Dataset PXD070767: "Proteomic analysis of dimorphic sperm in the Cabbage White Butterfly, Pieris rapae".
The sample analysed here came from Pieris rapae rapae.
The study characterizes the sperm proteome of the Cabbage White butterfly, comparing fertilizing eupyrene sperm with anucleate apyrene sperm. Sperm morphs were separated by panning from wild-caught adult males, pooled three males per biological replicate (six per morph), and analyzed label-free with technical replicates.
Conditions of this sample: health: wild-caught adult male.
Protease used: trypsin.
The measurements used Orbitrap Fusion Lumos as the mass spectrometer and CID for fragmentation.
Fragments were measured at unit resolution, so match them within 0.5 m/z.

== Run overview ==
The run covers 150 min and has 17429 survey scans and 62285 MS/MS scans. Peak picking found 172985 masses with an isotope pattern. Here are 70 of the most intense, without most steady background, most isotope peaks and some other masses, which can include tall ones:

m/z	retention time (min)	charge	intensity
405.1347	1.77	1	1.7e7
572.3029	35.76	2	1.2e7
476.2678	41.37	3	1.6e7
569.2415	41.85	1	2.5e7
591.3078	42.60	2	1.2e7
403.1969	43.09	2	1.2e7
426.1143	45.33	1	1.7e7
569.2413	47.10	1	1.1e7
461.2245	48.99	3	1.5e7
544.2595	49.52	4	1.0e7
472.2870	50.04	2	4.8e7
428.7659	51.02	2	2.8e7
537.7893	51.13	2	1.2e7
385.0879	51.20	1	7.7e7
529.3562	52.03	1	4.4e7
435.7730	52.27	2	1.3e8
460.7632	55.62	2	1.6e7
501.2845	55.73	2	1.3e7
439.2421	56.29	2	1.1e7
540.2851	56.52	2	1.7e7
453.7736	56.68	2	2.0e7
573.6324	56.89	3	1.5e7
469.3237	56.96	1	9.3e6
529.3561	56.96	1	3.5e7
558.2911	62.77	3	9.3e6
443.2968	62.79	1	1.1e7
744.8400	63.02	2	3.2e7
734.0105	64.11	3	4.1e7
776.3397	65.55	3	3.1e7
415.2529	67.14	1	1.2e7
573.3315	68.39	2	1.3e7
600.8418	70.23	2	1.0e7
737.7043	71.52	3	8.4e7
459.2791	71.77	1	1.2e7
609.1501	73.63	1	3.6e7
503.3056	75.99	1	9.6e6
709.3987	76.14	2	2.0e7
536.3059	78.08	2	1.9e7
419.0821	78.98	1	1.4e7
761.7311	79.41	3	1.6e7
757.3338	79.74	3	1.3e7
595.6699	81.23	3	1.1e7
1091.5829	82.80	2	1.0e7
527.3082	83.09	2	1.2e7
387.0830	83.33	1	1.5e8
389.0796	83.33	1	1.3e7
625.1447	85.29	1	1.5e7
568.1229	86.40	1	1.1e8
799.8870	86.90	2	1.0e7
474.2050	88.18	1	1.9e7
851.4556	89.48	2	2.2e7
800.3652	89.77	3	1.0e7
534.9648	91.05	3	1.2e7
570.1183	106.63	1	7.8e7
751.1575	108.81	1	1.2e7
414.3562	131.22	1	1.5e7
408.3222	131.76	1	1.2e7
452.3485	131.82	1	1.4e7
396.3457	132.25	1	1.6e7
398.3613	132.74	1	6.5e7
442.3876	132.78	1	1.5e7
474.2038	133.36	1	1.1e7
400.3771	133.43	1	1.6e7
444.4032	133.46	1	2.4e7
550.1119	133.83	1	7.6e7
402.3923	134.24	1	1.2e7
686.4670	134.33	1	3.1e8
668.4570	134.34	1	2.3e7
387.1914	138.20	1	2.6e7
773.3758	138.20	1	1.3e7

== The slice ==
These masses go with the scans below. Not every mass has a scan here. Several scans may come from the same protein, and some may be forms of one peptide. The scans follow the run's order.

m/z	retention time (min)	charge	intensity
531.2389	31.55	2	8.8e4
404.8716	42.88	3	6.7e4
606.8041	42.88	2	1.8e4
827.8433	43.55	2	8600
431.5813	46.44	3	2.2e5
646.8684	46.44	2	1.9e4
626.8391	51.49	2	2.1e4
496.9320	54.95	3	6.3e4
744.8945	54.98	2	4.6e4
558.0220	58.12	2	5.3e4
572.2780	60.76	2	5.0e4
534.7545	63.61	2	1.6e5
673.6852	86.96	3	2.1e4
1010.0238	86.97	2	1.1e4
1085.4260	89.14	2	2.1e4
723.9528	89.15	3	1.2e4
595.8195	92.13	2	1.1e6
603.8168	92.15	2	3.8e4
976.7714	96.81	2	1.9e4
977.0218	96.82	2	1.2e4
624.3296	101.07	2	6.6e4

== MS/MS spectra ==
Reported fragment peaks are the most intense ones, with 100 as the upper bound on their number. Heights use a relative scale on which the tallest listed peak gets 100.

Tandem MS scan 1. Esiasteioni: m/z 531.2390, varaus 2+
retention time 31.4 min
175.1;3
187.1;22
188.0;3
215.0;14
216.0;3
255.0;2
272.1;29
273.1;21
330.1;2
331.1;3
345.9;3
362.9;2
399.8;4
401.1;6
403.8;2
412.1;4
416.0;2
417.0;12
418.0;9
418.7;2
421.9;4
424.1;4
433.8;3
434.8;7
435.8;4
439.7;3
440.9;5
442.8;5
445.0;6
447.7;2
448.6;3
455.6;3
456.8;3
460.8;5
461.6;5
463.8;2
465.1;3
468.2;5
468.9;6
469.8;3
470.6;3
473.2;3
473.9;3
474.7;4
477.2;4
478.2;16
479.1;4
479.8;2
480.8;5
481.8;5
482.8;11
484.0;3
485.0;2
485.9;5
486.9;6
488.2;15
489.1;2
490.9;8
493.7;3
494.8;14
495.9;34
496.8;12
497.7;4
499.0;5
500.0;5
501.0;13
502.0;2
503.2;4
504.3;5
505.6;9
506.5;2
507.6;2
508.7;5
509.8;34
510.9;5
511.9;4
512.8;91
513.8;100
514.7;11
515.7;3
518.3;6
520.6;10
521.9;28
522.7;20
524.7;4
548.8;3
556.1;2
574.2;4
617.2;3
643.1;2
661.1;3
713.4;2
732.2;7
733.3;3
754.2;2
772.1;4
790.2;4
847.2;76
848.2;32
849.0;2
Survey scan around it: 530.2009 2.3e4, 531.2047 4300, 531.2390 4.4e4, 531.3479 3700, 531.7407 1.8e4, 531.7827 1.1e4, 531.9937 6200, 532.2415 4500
Match: TIDDESEPR
Match confidence: 99%
Source protein: Uncharacterized protein (PIBRA_LOCUS140, A0A9P0SFY7, Pieris brassicae)
Assignments:
ion	m/z
y1	175.1
y2	272.1
y3	401.1
y4	488.2
y5	617.2
y6	732.2
y7	847.2
b2	215.0
b3	330.1
b4	445.0
b5	574.2
b6	661.1
b7	790.2
a2	187.1
y4 M+1	489.1
y6 M+1	733.3
y7 M+1	848.2

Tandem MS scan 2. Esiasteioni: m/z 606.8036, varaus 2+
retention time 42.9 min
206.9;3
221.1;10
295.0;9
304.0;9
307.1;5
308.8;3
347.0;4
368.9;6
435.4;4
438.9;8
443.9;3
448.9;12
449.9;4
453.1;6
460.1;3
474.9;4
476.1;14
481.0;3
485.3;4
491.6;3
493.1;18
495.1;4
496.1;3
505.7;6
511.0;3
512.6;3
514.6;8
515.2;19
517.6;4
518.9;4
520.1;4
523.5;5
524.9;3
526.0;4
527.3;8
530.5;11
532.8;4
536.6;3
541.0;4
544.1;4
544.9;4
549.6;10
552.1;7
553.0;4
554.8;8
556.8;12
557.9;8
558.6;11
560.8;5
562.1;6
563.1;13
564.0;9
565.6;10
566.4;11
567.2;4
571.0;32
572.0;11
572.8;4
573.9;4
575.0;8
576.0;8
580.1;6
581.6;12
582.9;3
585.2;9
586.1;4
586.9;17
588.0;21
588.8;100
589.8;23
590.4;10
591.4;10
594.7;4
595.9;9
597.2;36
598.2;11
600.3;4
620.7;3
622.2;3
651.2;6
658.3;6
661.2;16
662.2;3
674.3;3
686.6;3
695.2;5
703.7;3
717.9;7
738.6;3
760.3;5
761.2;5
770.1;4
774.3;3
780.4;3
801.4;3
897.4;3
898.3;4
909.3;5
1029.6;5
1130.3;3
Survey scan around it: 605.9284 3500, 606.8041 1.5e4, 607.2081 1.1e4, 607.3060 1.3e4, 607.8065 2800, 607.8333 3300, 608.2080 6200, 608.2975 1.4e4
Match: AIMHVVEEER
Match confidence: 99%
Source protein: L-serine deaminase (PIBRA_LOCUS12612, A0A9P0XJL6, Pieris brassicae)
Assignments:
ion	m/z
y2	304.0
y5	661.2
y6	760.3
y7	897.4
y9^2	571.0
b4	453.1
b7	780.4
b8	909.3
y5 M+1	662.2

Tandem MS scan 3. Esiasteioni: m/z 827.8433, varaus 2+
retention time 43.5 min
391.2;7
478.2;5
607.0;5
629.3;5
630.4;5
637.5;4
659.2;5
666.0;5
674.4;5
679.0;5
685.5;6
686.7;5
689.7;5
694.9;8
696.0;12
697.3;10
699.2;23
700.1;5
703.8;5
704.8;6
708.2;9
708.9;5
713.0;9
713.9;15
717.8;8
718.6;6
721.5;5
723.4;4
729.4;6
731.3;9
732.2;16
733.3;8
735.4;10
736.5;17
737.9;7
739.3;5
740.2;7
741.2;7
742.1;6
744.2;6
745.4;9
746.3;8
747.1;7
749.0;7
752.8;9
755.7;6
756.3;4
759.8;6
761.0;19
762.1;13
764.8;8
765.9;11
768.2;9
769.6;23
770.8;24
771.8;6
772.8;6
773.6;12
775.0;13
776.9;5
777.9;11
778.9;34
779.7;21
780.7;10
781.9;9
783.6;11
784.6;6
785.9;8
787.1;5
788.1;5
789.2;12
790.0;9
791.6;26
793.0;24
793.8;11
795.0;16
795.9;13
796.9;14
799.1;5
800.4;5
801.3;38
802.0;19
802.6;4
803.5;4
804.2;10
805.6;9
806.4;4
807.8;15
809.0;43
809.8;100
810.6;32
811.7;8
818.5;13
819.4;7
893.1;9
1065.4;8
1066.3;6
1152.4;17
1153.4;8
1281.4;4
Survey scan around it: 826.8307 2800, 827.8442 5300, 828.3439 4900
Match: SGNDESGDGTQESPFK
Match confidence: 99%
Source protein: Asparagine--tRNA ligase, cytoplasmic (PMACD_LOCUS9966, A0A821U756, Pieris macdunnoughi)
Assignments:
ion	m/z
y3	391.2
y4	478.2
y6	735.4
y10	1065.4
y11	1152.4
b7-18	629.3
b8-18	744.2
b9-18	801.3
y10 M+1	1066.3
y11 M+1	1153.4

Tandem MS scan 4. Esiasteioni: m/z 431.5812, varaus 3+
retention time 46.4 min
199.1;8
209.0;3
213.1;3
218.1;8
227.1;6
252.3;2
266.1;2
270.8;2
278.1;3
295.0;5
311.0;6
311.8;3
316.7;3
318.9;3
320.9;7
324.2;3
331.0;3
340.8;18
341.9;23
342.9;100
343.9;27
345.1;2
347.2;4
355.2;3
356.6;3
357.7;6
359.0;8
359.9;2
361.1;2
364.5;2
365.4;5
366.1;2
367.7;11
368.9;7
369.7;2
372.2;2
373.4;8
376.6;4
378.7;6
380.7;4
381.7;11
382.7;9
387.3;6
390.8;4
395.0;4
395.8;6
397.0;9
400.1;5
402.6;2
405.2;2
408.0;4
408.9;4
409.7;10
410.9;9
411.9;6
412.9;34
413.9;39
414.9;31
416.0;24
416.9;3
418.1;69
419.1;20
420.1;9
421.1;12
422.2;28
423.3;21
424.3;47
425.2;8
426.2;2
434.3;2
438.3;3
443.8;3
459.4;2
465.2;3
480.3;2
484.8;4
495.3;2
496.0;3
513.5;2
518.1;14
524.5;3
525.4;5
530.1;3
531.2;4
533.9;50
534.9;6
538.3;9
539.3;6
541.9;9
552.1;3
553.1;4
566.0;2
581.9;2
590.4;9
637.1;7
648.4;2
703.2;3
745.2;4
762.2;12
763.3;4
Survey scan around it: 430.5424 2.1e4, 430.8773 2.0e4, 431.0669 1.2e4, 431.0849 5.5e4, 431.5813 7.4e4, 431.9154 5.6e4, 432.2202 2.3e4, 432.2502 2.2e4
Match: LLLHGNNIAEAK
Match confidence: 99%
Source protein: L-serine deaminase (PIBRA_LOCUS12612, A0A9P0XJL6, Pieris brassicae)
Assignments:
ion	m/z
y4	418.1
y10^2	533.9
y11^2	590.4
b2	227.1
b7	762.2
b7^2	381.7
b10^2	538.3
a2	199.1
y4 M+1	419.1
b7 M+1	763.3

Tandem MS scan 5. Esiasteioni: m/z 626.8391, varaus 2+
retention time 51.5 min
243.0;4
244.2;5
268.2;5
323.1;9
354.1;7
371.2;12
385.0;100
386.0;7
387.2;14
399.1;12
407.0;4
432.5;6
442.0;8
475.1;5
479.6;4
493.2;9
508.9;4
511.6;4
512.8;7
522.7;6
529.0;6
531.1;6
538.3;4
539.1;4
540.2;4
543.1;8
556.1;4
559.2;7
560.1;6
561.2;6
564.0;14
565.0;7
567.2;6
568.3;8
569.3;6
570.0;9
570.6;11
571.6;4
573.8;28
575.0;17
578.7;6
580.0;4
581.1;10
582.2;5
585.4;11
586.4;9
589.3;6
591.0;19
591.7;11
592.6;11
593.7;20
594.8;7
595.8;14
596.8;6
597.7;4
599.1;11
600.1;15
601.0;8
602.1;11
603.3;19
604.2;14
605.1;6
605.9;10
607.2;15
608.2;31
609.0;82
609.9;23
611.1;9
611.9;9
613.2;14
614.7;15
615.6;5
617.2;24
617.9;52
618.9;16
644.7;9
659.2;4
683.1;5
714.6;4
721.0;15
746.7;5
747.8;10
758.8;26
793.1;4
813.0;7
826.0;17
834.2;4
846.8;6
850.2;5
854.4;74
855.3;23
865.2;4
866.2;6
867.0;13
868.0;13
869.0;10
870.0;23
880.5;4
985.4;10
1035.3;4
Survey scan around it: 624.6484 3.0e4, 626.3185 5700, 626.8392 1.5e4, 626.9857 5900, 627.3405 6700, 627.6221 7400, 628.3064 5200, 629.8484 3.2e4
Match: GPLMPVQQSAPK
Match confidence: 80%
Source protein: 60S ribosomal protein L13 (PIBRA_LOCUS7678, A0A9P0TIA6, Pieris brassicae), if the peptide is right
Assignments:
ion	m/z
y2	244.2
y8	854.4
y9	985.4
b3	268.2
b4	399.1
a4	371.2
precursor-18^2	617.9
y8 M+1	855.3

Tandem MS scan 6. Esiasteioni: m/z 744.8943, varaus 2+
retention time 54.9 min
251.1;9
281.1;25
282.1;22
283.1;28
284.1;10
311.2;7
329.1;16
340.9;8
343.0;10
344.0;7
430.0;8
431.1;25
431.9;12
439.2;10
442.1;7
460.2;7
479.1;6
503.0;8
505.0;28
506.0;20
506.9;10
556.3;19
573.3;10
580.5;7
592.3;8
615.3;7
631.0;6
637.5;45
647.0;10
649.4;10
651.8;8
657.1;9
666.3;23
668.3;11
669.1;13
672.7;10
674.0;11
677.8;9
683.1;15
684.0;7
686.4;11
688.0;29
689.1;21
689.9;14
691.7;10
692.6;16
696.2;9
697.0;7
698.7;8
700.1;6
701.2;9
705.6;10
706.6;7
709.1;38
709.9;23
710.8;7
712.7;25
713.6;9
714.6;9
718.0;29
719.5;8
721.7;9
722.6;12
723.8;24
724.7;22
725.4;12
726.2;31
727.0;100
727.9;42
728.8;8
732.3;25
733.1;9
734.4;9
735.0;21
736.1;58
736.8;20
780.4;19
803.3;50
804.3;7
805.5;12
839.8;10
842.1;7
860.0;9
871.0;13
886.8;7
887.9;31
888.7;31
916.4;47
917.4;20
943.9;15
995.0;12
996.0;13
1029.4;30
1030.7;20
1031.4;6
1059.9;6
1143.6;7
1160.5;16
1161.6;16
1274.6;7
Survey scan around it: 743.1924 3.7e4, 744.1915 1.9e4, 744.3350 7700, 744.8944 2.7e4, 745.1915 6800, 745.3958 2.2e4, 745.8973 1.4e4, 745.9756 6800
Match: NTLMLLNEEQKR
Match confidence: 99%
Source protein: L-serine deaminase (PIBRA_LOCUS12612, A0A9P0XJL6, Pieris brassicae)
Assignments:
ion	m/z
y3	431.1
y6	803.3
y7	916.4
y8	1029.4
y9	1160.5
y10^2	637.5
y11^2	688.0
b3	329.1
b4	460.2
b5	573.3
b6	686.4
y9-17	1143.6
b3-18	311.2
b4-18	442.1
b6-18	668.3
precursor-18^2	736.1
y6 M+1	804.3
y7 M+1	917.4

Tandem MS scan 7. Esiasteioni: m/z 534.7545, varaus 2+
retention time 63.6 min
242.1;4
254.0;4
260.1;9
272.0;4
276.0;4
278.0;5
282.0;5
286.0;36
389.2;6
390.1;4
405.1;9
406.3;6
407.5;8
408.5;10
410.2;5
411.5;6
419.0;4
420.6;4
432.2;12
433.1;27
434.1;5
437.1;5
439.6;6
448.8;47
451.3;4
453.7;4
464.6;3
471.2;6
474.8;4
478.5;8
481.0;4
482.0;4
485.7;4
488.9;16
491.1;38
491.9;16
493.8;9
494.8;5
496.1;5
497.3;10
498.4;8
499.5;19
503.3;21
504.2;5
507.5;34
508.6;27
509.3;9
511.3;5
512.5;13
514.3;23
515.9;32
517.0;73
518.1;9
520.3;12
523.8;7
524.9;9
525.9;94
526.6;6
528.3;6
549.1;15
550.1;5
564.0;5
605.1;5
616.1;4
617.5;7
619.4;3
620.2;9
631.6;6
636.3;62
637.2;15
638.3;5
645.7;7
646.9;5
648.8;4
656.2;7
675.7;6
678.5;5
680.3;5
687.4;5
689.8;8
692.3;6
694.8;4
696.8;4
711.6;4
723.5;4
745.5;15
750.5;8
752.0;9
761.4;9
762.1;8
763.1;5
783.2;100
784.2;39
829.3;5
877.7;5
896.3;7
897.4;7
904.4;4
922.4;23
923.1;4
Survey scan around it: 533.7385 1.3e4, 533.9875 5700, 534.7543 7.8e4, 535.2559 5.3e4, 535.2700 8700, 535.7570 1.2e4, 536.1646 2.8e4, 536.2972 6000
Match: GDIFSC[Carbamidomethyl]ELK
Match confidence: 99%
Source protein: L-serine deaminase (PIBRA_LOCUS12612, A0A9P0XJL6, Pieris brassicae)
Assignments:
ion	m/z
y2	260.1
y3	389.2
y4	549.1
y5	636.3
y6	783.2
y7^2	448.8
b3	286.0
b4	433.1
b5	520.3
b6	680.3
b8	922.4
b8-18	904.4
precursor-18^2	525.9
b4 M+1	434.1
y4 M+1	550.1
y5 M+1	637.2
y6 M+1	784.2

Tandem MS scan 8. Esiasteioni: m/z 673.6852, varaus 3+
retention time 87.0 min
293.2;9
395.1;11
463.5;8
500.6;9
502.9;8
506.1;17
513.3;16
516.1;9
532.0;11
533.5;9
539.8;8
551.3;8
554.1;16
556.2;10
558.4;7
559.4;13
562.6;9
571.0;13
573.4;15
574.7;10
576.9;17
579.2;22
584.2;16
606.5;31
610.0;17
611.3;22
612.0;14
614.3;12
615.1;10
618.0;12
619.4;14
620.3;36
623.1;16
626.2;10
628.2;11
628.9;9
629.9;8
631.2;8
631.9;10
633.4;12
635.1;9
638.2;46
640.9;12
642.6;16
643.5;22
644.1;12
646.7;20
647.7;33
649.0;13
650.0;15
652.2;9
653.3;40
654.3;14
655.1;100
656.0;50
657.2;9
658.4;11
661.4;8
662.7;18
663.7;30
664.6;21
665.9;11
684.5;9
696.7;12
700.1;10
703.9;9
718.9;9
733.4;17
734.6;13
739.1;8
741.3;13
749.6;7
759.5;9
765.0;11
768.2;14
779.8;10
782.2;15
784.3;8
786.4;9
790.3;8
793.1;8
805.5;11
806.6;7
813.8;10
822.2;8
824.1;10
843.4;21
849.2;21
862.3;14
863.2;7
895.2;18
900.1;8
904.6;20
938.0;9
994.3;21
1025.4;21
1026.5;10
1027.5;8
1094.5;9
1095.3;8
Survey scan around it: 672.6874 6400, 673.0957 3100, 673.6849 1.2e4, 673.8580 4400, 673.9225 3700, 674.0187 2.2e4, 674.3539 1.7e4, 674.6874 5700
Match: VLASPEGQLVYELNPDFK
Match confidence: 90%
Source protein: Asparagine--tRNA ligase, cytoplasmic (PMACD_LOCUS9966, A0A821U756, Pieris macdunnoughi)
Assignments:
ion	m/z
y4	506.1
y5	620.3
y6	733.4
y7	862.3
y8	1025.4
y9^2	562.6
y10^2	619.4
b8	782.2
b10	994.3
b11^2 or b6-18	579.2
y7 M+1	863.2
y8 M+1	1026.5

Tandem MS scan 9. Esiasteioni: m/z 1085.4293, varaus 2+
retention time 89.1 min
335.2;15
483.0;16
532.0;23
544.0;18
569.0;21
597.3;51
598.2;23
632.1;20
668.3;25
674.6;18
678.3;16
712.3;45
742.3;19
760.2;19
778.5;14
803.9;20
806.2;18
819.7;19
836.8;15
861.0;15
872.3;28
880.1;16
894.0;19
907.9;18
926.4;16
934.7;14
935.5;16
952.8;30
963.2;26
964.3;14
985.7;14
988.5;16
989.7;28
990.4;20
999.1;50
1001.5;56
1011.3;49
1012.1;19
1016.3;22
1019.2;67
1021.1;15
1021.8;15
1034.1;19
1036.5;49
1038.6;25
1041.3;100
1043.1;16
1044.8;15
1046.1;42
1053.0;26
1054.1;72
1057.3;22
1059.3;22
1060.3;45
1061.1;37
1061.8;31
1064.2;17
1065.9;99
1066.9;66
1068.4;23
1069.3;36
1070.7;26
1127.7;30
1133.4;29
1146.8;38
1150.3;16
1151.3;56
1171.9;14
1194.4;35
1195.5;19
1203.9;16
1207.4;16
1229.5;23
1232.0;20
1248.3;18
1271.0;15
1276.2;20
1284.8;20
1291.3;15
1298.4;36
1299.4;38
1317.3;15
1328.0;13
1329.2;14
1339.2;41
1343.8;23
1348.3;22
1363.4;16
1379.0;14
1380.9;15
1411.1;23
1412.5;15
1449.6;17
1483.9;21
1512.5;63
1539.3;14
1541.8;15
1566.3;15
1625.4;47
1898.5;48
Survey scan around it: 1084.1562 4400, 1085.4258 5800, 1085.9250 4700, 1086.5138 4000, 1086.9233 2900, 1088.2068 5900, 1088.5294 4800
Match: [Acetyl]-MQDDVEFDEFC[Carbamidomethyl]DPNNPR
Match confidence: 99%
Source protein: a variant or close relative of L-serine deaminase (PIBRA_LOCUS12612, A0A9P0XJL6, Pieris brassicae)
Assignments:
ion	m/z
y5	597.3
y6	712.3
y7	872.3
y8	1019.2
y12	1539.3
y13^2	819.7
y16^2	999.1
b4	532.0
b6	760.2
b9	1151.3
b10	1298.4
b15	1898.5
y4-17	483.0
b6-18	742.3
b9-18	1133.4
y5 M+1	598.2

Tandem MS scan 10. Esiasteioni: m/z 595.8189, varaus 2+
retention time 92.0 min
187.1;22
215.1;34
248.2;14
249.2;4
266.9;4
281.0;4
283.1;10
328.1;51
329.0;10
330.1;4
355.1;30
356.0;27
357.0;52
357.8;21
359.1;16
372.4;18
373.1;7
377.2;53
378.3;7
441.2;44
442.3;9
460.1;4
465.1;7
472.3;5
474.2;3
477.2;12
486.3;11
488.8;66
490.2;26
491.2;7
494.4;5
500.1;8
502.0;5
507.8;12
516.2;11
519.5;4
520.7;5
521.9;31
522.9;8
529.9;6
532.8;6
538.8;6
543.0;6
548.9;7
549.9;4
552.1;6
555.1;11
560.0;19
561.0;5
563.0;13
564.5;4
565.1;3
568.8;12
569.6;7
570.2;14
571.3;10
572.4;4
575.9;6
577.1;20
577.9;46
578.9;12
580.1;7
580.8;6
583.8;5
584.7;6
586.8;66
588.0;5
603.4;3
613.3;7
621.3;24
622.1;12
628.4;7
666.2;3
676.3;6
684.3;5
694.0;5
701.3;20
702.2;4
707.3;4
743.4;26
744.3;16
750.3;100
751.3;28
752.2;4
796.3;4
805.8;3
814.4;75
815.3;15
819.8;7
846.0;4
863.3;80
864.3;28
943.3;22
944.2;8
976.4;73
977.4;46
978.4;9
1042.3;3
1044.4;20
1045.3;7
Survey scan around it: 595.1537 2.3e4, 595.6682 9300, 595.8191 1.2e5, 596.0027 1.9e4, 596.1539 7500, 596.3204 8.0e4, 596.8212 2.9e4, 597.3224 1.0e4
Match: DVLLEMLETK
Match confidence: 99%
Source protein: Uncharacterized protein (PIBRA_LOCUS140, A0A9P0SFY7, Pieris brassicae)
Assignments:
ion	m/z
y2	248.2
y3	377.2
y4	490.2
y5	621.3
y6	750.3
y7	863.3
y8	976.4
y8^2	488.8
b2	215.1
b3	328.1
b4	441.2
b5	570.2
b6	701.3
b7	814.4
b8	943.3
b9	1044.4
y3-18	359.1
b7-18	796.3
a2	187.1
precursor-18^2	586.8
y3 M+1	378.3
b4 M+1	442.3
y4 M+1	491.2
y5 M+1	622.1
b6 M+1	702.2
y6 M+1	751.3
b7 M+1	815.3
y7 M+1	864.3
b8 M+1	944.2
y8 M+1	977.4
b9 M+1	1045.3

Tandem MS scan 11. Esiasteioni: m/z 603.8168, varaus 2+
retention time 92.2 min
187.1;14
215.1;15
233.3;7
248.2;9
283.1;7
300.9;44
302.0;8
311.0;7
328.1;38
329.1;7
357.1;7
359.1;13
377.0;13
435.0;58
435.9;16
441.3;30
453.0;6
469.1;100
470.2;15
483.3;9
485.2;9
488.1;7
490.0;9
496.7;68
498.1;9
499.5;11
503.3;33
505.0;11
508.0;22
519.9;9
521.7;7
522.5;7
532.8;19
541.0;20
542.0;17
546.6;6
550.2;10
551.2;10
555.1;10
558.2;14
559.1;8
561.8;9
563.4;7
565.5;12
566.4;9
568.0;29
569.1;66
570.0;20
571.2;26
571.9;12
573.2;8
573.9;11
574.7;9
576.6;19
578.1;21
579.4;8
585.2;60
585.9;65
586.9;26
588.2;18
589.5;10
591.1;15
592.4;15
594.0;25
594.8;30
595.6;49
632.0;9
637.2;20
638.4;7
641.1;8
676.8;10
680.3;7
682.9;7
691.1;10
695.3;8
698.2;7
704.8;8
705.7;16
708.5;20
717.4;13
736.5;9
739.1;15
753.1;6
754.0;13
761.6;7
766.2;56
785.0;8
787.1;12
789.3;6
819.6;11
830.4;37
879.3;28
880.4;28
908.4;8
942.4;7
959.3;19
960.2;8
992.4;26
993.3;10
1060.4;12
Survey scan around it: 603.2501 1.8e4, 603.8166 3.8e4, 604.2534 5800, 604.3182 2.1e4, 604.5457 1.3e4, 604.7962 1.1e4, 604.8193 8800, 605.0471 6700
Relative to scan 10, the neutral mass is about 16.00 Da heavier. Shared peaks include scan 10's b2, b3, b4 and y3. Shifted by that mass: scan 10's b7 to 830.4, b9 to 1060.4, y5 to 637.2, y6 to 766.2, y7 to 879.3.
Match: DVLLEM[Oxidation]LETK
Match confidence: 99%
Source protein: Uncharacterized protein (PIBRA_LOCUS140, A0A9P0SFY7, Pieris brassicae)
Assignments:
ion	m/z
y3	377.0
y5	637.2
y6	766.2
y7	879.3
y8	992.4
y8^2	496.7
b2	215.1
b3	328.1
b4	441.3
b7	830.4
b9	1060.4
y3-18	359.1
b8-17	942.4
a2	187.1
precursor-18^2	594.8
precursor-17^2	595.6
y5 M+1	638.4
y8 M+1	993.3

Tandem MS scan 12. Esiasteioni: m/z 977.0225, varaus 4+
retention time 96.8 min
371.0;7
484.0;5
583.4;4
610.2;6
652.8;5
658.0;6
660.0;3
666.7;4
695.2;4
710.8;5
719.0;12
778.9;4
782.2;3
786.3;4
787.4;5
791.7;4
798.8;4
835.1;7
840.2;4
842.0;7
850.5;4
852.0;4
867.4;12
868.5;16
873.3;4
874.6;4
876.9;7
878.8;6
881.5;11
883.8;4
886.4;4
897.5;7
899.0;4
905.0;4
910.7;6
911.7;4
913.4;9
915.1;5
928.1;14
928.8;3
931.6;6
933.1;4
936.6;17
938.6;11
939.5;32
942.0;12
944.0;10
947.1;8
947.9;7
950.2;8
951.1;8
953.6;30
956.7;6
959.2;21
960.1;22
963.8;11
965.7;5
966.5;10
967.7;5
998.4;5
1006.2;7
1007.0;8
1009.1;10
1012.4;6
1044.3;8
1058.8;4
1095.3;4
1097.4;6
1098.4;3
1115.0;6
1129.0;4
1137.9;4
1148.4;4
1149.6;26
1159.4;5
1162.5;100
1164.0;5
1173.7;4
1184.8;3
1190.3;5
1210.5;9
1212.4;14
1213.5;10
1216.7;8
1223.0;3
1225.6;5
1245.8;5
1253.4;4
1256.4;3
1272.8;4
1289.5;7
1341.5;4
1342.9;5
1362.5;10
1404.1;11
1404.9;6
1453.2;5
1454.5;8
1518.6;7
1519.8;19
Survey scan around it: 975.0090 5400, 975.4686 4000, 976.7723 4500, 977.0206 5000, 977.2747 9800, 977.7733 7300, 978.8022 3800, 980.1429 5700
Match: AGVIAASTGNHGLSLAYHSTLMGIPC[Carbamidomethyl]IIVMPIQAPITK via the M+2 peak
Match confidence: 60%
Lower-ranked matches: AGVIAASTGNHGLSLAYHSTLMGIPC[Carbamidomethyl]IIVMPIQ[Deamidated]APITK via the M+1 peak (10%)
Either deamidation, or the instrument picked a heavier isotope.
Source protein: L-serine deaminase (PIBRA_LOCUS12612, A0A9P0XJL6, Pieris brassicae), if the peptide is right
Assignments (first sequence):
ion	m/z
y8	867.4
b13	1149.6
b24^2	1162.5
b28^2	1404.1
b29^2	1453.2
y11 or b25^2	1210.5

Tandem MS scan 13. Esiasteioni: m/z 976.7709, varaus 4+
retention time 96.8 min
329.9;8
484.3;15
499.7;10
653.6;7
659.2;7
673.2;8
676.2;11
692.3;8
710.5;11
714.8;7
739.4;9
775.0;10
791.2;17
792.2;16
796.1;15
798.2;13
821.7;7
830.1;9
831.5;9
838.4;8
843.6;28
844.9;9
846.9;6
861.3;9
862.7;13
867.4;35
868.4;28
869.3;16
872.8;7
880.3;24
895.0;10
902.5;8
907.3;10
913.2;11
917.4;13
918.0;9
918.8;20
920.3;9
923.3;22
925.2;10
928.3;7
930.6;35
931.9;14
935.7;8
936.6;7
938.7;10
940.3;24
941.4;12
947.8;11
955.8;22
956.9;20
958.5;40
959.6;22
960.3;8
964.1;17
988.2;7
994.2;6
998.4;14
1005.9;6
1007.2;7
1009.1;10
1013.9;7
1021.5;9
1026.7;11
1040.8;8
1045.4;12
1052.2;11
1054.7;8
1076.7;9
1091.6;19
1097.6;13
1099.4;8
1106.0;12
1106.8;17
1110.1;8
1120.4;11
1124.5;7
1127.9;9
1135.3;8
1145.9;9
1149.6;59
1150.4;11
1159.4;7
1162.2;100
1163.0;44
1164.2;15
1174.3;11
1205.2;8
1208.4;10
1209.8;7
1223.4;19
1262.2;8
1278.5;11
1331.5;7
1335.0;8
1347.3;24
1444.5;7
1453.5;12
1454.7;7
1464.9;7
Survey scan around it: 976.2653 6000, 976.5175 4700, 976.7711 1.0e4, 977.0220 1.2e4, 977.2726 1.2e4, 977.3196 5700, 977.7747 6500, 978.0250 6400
Match: AGVIAASTGNHGLSLAYHSTLMGIPC[Carbamidomethyl]IIVMPIQAPITK via the M+1 peak
Match confidence: 85%
Source protein: L-serine deaminase (PIBRA_LOCUS12612, A0A9P0XJL6, Pieris brassicae)
Assignments:
ion	m/z
y8	867.4
y10	1097.6
y28^3	1021.5
b13	1149.6
b24^2	1162.2
b27^2	1347.3
b29^2	1453.5
b29-18^2	1444.5
y9 or y18^2	998.4

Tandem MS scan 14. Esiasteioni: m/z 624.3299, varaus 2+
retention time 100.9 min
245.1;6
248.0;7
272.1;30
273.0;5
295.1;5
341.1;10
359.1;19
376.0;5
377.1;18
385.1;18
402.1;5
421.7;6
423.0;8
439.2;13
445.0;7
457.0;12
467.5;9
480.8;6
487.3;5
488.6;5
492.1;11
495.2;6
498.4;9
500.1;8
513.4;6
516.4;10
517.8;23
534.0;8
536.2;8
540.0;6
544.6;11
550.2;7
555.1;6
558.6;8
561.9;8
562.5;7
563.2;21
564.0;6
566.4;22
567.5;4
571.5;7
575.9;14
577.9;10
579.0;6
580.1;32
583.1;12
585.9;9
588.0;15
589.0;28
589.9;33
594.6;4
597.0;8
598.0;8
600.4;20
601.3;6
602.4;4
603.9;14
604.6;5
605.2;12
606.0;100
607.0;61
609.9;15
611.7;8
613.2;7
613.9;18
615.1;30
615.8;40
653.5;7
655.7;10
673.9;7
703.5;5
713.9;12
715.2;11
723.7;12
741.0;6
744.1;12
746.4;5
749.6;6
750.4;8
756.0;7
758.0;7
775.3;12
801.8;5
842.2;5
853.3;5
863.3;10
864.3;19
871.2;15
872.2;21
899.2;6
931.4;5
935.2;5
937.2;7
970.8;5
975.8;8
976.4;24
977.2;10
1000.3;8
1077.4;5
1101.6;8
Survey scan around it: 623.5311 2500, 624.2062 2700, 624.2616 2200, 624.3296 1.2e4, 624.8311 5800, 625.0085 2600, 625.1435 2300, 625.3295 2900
Compared with scan 10, this peptide measures about 57.02 Da heavier. The peaks in common include that scan's y2, y3, y6, y7, y8 and y8^2. Moved by the same mass: scan 10's b2 to 272.1, b3 to 385.1, b7 to 871.2, b8 to 1000.3.
Match: [Carbamidomethyl]-DVLLEMLETK
Match confidence: 65%
Source protein: Uncharacterized protein (PIBRA_LOCUS140, A0A9P0SFY7, Pieris brassicae), if the peptide is right
Assignments:
ion	m/z
y2	248.0
y3	377.1
y6	750.4
y7	863.3
y8	976.4
y8^2	488.6
b2	272.1
b3	385.1
b7	871.2
b8	1000.3
y3-18	359.1
b7-18	853.3
precursor-18^2	615.8

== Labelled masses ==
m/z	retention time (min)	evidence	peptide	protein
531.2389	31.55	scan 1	TIDDESEPR	Uncharacterized protein (A0A9P0SFY7)
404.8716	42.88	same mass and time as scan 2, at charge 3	AIMHVVEEER	L-serine deaminase (A0A9P0XJL6)
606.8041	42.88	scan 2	AIMHVVEEER	L-serine deaminase (A0A9P0XJL6)
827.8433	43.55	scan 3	SGNDESGDGTQESPFK	Asparagine--tRNA ligase, cytoplasmic (A0A821U756)
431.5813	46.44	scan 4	LLLHGNNIAEAK	L-serine deaminase (A0A9P0XJL6)
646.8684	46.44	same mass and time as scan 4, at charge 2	LLLHGNNIAEAK	L-serine deaminase (A0A9P0XJL6)
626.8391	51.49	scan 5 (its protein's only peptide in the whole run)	GPLMPVQQSAPK (uncertain)	60S ribosomal protein L13 (A0A9P0TIA6), if the peptide is right (rests on one peptide)
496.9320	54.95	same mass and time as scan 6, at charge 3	NTLMLLNEEQKR	L-serine deaminase (A0A9P0XJL6)
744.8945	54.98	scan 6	NTLMLLNEEQKR	L-serine deaminase (A0A9P0XJL6)
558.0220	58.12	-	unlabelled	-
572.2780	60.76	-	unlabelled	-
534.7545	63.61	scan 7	GDIFSC[Carbamidomethyl]ELK	L-serine deaminase (A0A9P0XJL6)
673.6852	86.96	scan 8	VLASPEGQLVYELNPDFK	Asparagine--tRNA ligase, cytoplasmic (A0A821U756)
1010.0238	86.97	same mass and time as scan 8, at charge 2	VLASPEGQLVYELNPDFK	Asparagine--tRNA ligase, cytoplasmic (A0A821U756)
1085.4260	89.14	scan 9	[Acetyl]-MQDDVEFDEFC[Carbamidomethyl]DPNNPR	a variant or close relative of L-serine deaminase (A0A9P0XJL6)
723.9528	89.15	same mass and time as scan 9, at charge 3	[Acetyl]-MQDDVEFDEFC[Carbamidomethyl]DPNNPR	a variant or close relative of L-serine deaminase (A0A9P0XJL6)
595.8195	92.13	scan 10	DVLLEMLETK	Uncharacterized protein (A0A9P0SFY7)
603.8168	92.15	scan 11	DVLLEM[Oxidation]LETK	Uncharacterized protein (A0A9P0SFY7)
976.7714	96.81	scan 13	AGVIAASTGNHGLSLAYHSTLMGIPC[Carbamidomethyl]IIVMPIQAPITK via the M+1 peak	L-serine deaminase (A0A9P0XJL6)
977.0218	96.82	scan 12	AGVIAASTGNHGLSLAYHSTLMGIPC[Carbamidomethyl]IIVMPIQAPITK via the M+2 peak (uncertain)	L-serine deaminase (A0A9P0XJL6), if the peptide is right
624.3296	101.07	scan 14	[Carbamidomethyl]-DVLLEMLETK (uncertain)	Uncharacterized protein (A0A9P0SFY7), if the peptide is right

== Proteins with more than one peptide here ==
- Scans 1, 10 and 11: 2 peptides of Uncharacterized protein (PIBRA_LOCUS140, A0A9P0SFY7, Pieris brassicae). These scans cover residues 43-52 and 158-166 of its 205 residues. Scan 14 may belong here too.
- Scans 2, 4, 6, 7, 9 and 13: 6 peptides of L-serine deaminase (PIBRA_LOCUS12612, A0A9P0XJL6, Pieris brassicae) or of its close relatives. Scan 12 may belong here too.
- Scans 3 and 8: 2 peptides of Asparagine--tRNA ligase, cytoplasmic (PMACD_LOCUS9966, A0A821U756, Pieris macdunnoughi). These scans cover residues 18-33 and 371-388 of its 554 residues.